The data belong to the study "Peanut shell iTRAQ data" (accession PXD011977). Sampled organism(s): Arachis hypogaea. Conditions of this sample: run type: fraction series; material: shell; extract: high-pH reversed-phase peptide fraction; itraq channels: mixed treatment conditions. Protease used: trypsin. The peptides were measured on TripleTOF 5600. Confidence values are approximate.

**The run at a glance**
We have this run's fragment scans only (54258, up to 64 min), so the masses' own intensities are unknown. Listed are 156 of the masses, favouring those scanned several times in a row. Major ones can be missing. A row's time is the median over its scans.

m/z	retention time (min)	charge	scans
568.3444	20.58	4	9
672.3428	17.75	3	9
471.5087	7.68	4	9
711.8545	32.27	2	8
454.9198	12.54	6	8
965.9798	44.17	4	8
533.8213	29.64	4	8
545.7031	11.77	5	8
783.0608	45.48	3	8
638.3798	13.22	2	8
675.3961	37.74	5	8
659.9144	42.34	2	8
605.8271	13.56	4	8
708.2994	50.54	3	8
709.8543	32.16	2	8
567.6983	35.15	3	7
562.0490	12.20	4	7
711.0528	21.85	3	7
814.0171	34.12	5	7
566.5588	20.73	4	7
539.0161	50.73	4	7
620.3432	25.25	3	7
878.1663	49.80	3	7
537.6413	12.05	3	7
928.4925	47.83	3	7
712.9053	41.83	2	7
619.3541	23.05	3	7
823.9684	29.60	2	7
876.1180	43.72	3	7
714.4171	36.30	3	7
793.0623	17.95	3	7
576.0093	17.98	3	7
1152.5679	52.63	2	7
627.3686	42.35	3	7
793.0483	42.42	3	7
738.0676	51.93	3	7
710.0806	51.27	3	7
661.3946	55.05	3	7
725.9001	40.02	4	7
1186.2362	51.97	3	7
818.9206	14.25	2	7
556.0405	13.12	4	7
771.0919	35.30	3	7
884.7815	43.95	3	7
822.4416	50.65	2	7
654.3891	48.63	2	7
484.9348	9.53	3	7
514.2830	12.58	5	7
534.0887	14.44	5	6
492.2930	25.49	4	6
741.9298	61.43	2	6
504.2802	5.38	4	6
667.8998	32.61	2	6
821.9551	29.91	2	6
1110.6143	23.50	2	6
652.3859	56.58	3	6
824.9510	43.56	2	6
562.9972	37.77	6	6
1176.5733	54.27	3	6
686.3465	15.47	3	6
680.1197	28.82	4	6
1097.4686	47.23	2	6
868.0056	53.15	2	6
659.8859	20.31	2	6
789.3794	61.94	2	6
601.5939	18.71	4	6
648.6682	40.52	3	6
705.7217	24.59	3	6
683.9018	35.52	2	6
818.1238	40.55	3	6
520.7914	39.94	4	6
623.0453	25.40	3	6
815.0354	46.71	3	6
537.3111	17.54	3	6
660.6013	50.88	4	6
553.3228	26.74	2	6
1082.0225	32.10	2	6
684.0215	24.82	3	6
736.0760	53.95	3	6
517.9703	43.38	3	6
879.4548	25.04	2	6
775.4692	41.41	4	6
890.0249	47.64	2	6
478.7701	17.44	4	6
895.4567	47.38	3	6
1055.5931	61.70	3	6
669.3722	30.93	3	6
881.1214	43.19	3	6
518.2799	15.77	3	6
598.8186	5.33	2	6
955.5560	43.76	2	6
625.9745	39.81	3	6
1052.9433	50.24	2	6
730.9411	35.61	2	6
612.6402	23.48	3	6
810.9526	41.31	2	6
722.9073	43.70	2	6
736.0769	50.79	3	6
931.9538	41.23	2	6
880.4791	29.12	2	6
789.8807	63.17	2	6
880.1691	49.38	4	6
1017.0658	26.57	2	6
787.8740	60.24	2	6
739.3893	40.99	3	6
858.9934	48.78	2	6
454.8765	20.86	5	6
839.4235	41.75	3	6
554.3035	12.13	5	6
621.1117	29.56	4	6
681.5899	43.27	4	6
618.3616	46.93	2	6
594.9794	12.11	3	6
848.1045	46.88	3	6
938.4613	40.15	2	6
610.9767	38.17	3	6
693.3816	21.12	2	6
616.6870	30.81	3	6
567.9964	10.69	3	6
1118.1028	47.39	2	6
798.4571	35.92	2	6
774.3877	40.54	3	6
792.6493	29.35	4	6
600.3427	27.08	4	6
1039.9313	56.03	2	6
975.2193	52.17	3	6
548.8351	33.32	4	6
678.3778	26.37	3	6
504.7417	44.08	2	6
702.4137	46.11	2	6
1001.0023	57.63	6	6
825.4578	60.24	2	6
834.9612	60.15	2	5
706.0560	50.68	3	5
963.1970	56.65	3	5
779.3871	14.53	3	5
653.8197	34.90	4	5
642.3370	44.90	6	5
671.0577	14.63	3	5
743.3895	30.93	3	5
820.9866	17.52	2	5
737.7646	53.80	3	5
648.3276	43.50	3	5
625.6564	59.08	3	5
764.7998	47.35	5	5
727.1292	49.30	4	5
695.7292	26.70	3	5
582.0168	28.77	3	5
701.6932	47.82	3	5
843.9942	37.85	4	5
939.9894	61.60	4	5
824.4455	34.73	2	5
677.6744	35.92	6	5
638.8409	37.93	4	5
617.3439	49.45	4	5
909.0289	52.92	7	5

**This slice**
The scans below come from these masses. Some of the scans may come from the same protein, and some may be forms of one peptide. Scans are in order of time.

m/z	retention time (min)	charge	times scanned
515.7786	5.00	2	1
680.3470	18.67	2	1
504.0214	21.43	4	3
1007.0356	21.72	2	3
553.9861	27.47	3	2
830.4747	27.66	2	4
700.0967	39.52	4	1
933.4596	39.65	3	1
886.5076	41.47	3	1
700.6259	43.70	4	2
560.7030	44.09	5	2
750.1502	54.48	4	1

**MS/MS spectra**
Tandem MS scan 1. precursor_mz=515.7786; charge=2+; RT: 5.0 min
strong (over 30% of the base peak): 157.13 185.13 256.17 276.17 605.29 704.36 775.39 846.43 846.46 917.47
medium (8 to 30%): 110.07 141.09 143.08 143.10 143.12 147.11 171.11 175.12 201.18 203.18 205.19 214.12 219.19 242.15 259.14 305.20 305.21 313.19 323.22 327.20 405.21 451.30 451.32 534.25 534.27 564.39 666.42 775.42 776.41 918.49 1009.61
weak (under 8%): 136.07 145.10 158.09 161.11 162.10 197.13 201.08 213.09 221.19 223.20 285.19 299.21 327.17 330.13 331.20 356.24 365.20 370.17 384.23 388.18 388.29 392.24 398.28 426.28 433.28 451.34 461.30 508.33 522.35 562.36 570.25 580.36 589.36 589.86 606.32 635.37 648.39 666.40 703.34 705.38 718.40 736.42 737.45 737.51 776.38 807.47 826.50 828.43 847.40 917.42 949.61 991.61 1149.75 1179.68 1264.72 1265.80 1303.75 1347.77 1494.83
Peak labels: 175.12: y1, 276.17: y2, 405.21: y3, 534.25: y4, 605.29: y5, 704.36: y6, 775.39: y7, 846.43: y8, 917.47: y9, 185.13: b2, 256.17: b3, 327.20: b4, 426.28: b5, 158.09: y1-17, 259.14: y2-17, 388.18: y3-17, 828.43: y8-18, 157.13: a2, 299.21: a4, 143.08: internal AA, 143.12: internal AV-28, 171.11: internal AV, 201.08: internal AE, 214.12: internal AAA, 242.15: internal AAV, 313.19: internal AAAV, 330.13: internal AEE
Sequence: IAAAVAEETR
Certainty: 0.99

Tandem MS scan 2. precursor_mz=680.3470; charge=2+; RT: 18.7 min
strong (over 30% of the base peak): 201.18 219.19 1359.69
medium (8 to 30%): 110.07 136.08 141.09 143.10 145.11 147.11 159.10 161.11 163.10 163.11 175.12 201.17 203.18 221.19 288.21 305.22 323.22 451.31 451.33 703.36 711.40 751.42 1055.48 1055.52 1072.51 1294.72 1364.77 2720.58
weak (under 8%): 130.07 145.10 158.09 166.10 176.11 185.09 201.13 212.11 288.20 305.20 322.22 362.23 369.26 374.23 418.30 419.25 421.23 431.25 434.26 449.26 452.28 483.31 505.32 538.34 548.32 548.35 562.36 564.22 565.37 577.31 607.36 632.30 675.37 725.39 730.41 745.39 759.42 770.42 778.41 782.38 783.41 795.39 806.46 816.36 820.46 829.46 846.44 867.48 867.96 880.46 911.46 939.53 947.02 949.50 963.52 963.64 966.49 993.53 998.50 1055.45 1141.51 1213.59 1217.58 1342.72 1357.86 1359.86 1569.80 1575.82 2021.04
Peak labels: 175.12: y1, 288.20: y2, 782.38: y6, 362.23: b1, 449.26: b2, 725.39: b4, 1072.51: b7, 158.09: y1-17, 431.25: b2-18
Sequence: [iTRAQ8plex]-GSEFSMELR
Certainty: 0.90

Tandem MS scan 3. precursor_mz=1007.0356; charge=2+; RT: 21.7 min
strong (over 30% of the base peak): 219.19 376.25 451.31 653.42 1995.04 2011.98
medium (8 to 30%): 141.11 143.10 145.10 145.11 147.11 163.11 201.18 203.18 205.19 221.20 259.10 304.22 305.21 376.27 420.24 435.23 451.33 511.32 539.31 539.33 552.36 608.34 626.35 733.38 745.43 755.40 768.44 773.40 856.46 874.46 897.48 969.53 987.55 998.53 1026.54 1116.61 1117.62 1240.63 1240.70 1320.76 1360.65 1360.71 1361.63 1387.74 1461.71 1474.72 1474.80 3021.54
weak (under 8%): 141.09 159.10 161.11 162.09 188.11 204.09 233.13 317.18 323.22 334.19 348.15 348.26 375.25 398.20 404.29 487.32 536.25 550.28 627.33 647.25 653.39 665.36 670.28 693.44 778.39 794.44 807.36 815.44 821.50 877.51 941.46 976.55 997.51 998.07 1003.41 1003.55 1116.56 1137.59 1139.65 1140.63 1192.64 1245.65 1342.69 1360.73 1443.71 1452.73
Peak labels: 552.36: y2, 653.42: y3, 768.44: y4, 897.48: y5, 1026.54: y6, 1387.74: y9, 376.25: b1, 539.31: b2, 626.35: b3, 773.40: b4, 874.46: b5, 987.55: b6, 1116.61: b7, 1245.65: b8, 1360.65: b9, 1461.71: b10, 608.34: b3-18, 755.40: b4-18, 856.46: b5-18, 969.53: b6-18, 1443.71: b10-18, 348.26: a1, 511.32: a2, 998.53: parent-17^2
Sequence: [iTRAQ8plex]-AYSFTLEEDTTK[iTRAQ8plex]
Certainty: 0.99

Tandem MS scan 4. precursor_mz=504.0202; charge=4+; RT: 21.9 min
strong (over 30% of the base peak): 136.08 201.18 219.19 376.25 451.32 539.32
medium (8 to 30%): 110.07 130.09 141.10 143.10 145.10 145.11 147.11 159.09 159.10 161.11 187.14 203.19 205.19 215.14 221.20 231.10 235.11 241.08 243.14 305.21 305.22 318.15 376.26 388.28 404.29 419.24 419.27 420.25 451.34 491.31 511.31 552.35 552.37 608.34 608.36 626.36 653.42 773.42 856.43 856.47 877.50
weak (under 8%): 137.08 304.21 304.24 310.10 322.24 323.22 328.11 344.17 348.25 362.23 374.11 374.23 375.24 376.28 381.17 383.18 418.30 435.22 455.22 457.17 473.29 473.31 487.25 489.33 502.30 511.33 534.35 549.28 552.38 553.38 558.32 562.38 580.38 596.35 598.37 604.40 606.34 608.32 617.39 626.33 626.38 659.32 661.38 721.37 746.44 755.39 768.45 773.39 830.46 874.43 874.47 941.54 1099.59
Same neutral mass as scan 3, in a different charge state and at about the same time. Shared peaks include that scan's b1, b2, b3, b4, b5, y2, y3 and y4.
Peak labels: 451.32: y1, 552.37: y2, 653.42: y3, 768.45: y4, 376.25: b1, 539.32: b2, 626.36: b3, 773.42: b4, 874.47: b5, 534.35: y2-18, 608.34: b3-18, 755.39: b4-18, 856.47: b5-18, 348.25: a1, 511.33: a2, 136.08: Imm-Y, 305.22: cleaved tag, 137.08: Imm-Y isotope
Sequence: [iTRAQ8plex]-AYSFTLEEDTTK[iTRAQ8plex]
Certainty: 0.99

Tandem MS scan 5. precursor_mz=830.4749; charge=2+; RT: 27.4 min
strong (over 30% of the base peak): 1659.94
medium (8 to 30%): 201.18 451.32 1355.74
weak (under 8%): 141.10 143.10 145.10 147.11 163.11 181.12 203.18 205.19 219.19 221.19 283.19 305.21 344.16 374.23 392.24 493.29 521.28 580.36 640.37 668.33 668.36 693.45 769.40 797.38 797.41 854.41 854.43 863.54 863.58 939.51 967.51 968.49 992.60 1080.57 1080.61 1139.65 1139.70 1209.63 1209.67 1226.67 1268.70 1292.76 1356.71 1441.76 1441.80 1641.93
Peak labels: 451.32: y1, 580.36: y2, 693.45: y3, 863.54: y5, 992.60: y6, 1139.65: y7, 1268.70: y8, 392.24: b1, 521.28: b2, 668.36: b3, 797.41: b4, 854.43: b5, 967.51: b6, 1080.57: b7, 1209.63: b8, 493.29: a2, 640.37: a3, 769.40: a4, 1659.94: parent, 305.21: cleaved tag
Sequence: [iTRAQ8plex]-SEFEGLLEK[iTRAQ8plex]
Certainty: 0.99

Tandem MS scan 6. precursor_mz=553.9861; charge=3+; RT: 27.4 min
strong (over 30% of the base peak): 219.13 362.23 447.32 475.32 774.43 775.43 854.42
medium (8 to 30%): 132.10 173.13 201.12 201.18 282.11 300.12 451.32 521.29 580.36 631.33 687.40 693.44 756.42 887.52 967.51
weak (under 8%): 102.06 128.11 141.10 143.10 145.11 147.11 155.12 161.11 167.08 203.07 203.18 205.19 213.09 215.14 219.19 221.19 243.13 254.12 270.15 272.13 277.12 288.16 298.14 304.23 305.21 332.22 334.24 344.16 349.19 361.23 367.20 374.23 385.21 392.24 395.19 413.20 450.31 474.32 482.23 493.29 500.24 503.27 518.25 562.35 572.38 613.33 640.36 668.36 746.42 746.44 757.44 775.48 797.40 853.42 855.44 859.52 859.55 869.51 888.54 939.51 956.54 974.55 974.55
The same neutral mass as scan 5, at another charge and at about the same time. Recurring here: that scan's b2, b3, b4, b5, b6, y1, y2 and y3.
Peak labels: 451.32: y1, 580.36: y2, 693.44: y3, 392.24: b1, 521.29: b2, 668.36: b3, 797.40: b4, 854.42: b5, 967.51: b6, 562.35: y2-18, 503.27: b2-18, 493.29: a2, 640.36: a3, 939.51: a6, 102.06: Imm-E, 305.21: cleaved tag
Sequence: [iTRAQ8plex]-SEFEGLLEK[iTRAQ8plex]
Certainty: 0.99

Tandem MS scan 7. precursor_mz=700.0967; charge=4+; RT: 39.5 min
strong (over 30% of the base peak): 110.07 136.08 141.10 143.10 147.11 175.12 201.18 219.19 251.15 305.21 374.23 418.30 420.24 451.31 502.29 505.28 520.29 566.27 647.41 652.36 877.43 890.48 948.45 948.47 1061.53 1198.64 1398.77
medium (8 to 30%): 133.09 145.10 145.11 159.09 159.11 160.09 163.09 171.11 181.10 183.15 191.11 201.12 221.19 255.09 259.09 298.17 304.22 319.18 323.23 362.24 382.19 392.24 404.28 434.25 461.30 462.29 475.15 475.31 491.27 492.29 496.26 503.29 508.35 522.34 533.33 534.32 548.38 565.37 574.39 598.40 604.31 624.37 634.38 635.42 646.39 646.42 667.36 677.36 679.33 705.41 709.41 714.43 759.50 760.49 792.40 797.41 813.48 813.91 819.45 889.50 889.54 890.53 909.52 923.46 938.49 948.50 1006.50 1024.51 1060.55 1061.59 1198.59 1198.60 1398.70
Peak labels: 175.12: y1, 604.31: y5, 877.43: y8, 948.45: y9, 1061.53: y10, 1198.60: y11, 813.91: y15^2, 392.24: b1, 502.29: b2-18, 110.07: Imm-H
Sequence: [iTRAQ8plex]-SQSSNDTFPTVMHIAAAMEVNSR
Certainty: 0.90

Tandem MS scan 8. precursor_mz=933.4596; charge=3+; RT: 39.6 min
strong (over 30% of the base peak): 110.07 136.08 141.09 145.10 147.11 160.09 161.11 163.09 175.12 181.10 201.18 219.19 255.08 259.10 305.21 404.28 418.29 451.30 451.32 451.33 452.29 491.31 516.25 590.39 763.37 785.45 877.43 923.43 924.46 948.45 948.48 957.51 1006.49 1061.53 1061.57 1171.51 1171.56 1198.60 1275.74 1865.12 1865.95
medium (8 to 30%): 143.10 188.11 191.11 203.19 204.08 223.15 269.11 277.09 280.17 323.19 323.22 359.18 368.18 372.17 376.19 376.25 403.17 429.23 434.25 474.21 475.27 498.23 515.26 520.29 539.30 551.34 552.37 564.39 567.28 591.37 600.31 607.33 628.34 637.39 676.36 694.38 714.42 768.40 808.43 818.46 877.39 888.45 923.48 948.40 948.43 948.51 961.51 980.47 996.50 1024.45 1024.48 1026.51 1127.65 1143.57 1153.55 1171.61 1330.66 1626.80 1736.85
Peak labels: 175.12: y1, 376.19: y3, 368.18: y6^2, 877.43: y8, 948.45: y9, 1061.53: y10, 1198.60: y11, 1626.80: y15, 520.29: b2, 607.33: b3, 808.43: b5, 923.43: b6, 1024.48: b7, 1171.56: b8, 1736.85: b13, 996.50: b16^2, 359.18: y6-18^2, 676.36: b4-18, 1006.49: b7-18, 1153.55: b8-18, 403.17: internal AAME, 110.07: Imm-H, 305.21: cleaved tag
Sequence: [iTRAQ8plex]-SQSSNDTFPTVMHIAAAMEVNSR picked at isotope +1
Certainty: 0.99

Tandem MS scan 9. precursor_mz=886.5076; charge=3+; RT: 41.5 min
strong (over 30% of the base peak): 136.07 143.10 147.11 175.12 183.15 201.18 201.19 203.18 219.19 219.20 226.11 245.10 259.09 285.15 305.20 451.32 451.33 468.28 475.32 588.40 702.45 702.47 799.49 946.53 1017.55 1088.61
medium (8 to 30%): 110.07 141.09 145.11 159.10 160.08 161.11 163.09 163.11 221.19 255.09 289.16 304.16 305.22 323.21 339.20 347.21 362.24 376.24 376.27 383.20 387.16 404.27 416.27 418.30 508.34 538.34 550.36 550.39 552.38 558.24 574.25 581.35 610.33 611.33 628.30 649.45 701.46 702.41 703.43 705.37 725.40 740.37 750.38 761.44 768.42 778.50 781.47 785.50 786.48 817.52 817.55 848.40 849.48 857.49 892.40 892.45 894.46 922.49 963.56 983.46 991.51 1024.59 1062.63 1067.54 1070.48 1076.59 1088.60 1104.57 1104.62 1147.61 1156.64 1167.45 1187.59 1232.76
Peak labels: 451.32: y1, 550.39: y2, 649.45: y3, 778.50: y4, 963.56: y6, 1062.63: y7, 1232.76: y9, 376.24: b1, 475.32: b2, 588.40: b3, 702.45: b4, 799.49: b5, 946.53: b6, 1017.55: b7, 1088.61: b8
Sequence: [iTRAQ8plex]-AVLNPM[Oxidation]AAMFGGIVGQEVVK[iTRAQ8plex] picked at isotope +2
Certainty: 0.99

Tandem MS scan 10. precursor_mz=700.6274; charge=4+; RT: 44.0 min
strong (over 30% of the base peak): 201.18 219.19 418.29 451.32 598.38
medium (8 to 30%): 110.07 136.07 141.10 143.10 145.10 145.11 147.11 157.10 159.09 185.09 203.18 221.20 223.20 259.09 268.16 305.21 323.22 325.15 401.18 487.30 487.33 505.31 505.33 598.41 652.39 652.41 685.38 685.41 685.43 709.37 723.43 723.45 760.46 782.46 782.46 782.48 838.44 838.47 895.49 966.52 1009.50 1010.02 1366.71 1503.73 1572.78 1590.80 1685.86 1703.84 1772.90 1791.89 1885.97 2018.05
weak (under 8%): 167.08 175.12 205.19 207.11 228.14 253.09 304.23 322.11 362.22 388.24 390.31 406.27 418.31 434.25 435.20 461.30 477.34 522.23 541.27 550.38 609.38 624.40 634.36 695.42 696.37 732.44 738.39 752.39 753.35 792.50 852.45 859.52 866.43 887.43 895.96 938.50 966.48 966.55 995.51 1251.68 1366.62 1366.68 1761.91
Peak labels: 451.32: y1, 598.38: y2, 685.41: y3, 782.46: y4, 505.31: y6^2, 418.29: b1, 505.33: b2, 652.39: b3, 723.43: b4, 838.47: b5, 895.49: b6, 966.52: b7, 1251.68: b9, 1366.68: b10, 1503.73: b11, 752.39: b11^2, 1590.80: b12, 1703.84: b13, 852.45: b13^2, 895.96: b14^2, 2018.05: b16, 487.33: b2-18, 1572.78: b12-18, 1685.86: b13-18, 1772.90: b14-18, 887.43: b14-17^2, 1885.97: b15-18, 390.31: a1, 477.34: a2, 624.40: a3, 696.37: parent-17^4, 157.10: internal PS-28, 167.08: internal PS-18, 185.09: internal PS, 253.09: internal DH, 401.18: internal WVD, 110.07: Imm-H, 159.09: Imm-W, 305.21: cleaved tag
Sequence: [iTRAQ8plex]-LSFAN[Deamidated]GAWVDHSLSLNPSFK[iTRAQ8plex]
Certainty: 0.99

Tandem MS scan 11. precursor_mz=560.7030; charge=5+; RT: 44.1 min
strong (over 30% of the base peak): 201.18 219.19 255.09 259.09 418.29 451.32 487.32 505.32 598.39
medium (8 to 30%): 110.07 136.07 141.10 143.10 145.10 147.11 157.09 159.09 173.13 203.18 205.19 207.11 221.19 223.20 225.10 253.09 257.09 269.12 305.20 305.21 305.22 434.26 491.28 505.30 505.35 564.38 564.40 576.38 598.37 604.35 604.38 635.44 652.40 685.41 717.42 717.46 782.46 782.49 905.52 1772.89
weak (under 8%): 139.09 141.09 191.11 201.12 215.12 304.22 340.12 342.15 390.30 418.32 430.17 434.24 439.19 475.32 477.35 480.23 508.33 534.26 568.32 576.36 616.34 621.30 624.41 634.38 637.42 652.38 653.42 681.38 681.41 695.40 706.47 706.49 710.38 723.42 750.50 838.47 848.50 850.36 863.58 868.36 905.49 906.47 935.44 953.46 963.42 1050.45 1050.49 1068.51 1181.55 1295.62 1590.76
Same neutral mass as scan 10, at another charge and at about the same time. Recurring here: that scan's b2, b3, b5, y1, y2, y3, y4 and y6^2.
Peak labels: 451.32: y1, 598.39: y2, 685.41: y3, 782.46: y4, 505.30: y6^2, 717.42: y10^2, 418.29: b1, 505.32: b2, 652.40: b3, 838.47: b5, 1590.76: b12, 487.32: b2-18, 634.38: b3-18, 1772.89: b14-18, 390.30: a1, 624.41: a3, 340.12: internal DHS, 430.17: internal N[Deamidated]GAW, 439.19: internal VDHS, 110.07: Imm-H, 159.09: Imm-W
Sequence: [iTRAQ8plex]-LSFAN[Deamidated]GAWVDHSLSLNPSFK[iTRAQ8plex]
Certainty: 0.95

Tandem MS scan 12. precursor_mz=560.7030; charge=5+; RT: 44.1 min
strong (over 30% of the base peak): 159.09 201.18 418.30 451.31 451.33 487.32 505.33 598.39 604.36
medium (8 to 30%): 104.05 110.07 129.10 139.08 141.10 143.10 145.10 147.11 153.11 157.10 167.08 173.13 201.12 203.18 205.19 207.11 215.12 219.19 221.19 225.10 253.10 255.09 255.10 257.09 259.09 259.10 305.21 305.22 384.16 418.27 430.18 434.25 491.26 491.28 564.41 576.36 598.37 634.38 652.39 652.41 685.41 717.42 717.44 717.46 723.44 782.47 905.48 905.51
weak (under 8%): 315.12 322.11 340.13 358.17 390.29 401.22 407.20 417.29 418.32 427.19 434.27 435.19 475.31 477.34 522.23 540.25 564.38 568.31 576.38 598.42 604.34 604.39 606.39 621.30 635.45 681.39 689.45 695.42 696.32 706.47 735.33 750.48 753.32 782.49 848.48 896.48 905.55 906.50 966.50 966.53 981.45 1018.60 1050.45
The same precursor as scan 11 and at about the same time. The peaks in common include that scan's b1, b2, b3, y1, y2, y3 and y4.
Peak labels: 451.31: y1, 598.39: y2, 685.41: y3, 782.47: y4, 418.30: b1, 505.33: b2, 652.39: b3, 723.44: b4, 966.53: b7, 487.32: b2-18, 634.38: b3-18, 390.29: a1, 477.34: a2, 322.11: internal DHS-18, 340.13: internal DHS, 159.09: Imm-W
Sequence: [iTRAQ8plex]-LSFAN[Deamidated]GAWVDHSLSLNPSFK[iTRAQ8plex]
Certainty: 0.80
Close rivals: another sequence or form - 0.20

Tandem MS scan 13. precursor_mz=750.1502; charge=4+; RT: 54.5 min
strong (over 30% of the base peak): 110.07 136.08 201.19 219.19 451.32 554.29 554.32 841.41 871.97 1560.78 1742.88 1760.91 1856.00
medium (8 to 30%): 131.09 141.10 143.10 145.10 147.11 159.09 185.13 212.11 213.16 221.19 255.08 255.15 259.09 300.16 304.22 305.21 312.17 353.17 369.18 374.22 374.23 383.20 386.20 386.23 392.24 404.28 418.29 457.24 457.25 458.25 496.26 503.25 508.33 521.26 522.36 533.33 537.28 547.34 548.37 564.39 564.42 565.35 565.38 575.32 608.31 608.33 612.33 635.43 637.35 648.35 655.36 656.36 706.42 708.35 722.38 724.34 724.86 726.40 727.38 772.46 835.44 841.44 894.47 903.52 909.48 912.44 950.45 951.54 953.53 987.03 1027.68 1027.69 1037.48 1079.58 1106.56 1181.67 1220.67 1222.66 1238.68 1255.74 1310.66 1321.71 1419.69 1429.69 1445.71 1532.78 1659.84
Peak labels: 457.25: y5, 655.36: y7, 726.40: y8, 841.41: y9, 912.44: y10, 392.24: b1, 608.31: b3, 835.44: b5, 1310.66: b10, 724.34: b11^2, 1560.78: b12, 1659.84: b13, 1760.91: b14, 987.03: b16^2, 1222.66: b21^2, 255.15: y2-17, 312.17: y3-17, 537.28: y6-17, 637.35: y7-18, 554.29: y12-17^2, 1220.67: y13-17, 1321.71: y14-17, 1429.69: b11-18, 1742.88: b14-18, 1856.00: b15-18, 1532.78: a12, 110.07: Imm-H, 305.21: cleaved tag
Sequence: [iTRAQ8plex]-STDNLN[Deamidated]SSVSHLVTIVLADATPAGGPR
Certainty: 0.90

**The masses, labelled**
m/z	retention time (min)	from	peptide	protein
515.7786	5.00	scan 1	IAAAVAEETR	fumarate hydratase (A0A445ARD2)
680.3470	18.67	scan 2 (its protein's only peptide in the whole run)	[iTRAQ8plex]-GSEFSMELR	AMP-dependent synthetase/ligase domain-containing protein (A0A444X7B0) (rests on one peptide)
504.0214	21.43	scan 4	[iTRAQ8plex]-AYSFTLEEDTTK[iTRAQ8plex]	E1 ubiquitin-activating enzyme (A0A445C6Y4)
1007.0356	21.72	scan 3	[iTRAQ8plex]-AYSFTLEEDTTK[iTRAQ8plex]	E1 ubiquitin-activating enzyme (A0A445C6Y4)
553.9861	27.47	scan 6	[iTRAQ8plex]-SEFEGLLEK[iTRAQ8plex]	E1 ubiquitin-activating enzyme (A0A445C6Y4)
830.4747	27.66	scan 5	[iTRAQ8plex]-SEFEGLLEK[iTRAQ8plex]	E1 ubiquitin-activating enzyme (A0A445C6Y4)
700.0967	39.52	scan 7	[iTRAQ8plex]-SQSSNDTFPTVMHIAAAMEVNSR	fumarate hydratase (A0A445ARD2)
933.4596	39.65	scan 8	[iTRAQ8plex]-SQSSNDTFPTVMHIAAAMEVNSR picked at isotope +1	fumarate hydratase (A0A445ARD2)
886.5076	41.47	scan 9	[iTRAQ8plex]-AVLNPM[Oxidation]AAMFGGIVGQEVVK[iTRAQ8plex] picked at isotope +2	E1 ubiquitin-activating enzyme (A0A445C6Y4)
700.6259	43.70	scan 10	[iTRAQ8plex]-LSFAN[Deamidated]GAWVDHSLSLNPSFK[iTRAQ8plex]	Serpin domain-containing protein (A0A445EW59)
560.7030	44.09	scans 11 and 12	[iTRAQ8plex]-LSFAN[Deamidated]GAWVDHSLSLNPSFK[iTRAQ8plex]	Serpin domain-containing protein (A0A445EW59)
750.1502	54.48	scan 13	[iTRAQ8plex]-STDNLN[Deamidated]SSVSHLVTIVLADATPAGGPR	Serpin domain-containing protein (A0A445EW59)

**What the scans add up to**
- Scans 1, 7 and 8: 2 peptides of fumarate hydratase (Ahy_B01g053249, A0A445ARD2). These scans cover residues 170-192 and 279-288 of its 497 residues.
- Scans 3, 4, 5, 6 and 9: 3 peptides of E1 ubiquitin-activating enzyme (Ahy_A07g032472, A0A445C6Y4). These scans cover residues 403-414, 524-543 and 780-788 of its 1186 residues.
- Scans 10, 11 and 13: 2 peptides of Serpin domain-containing protein (Ahy_A01g004462, A0A445EW59). These scans cover residues 85-131 of its 409 residues. Scan 12 may belong here too.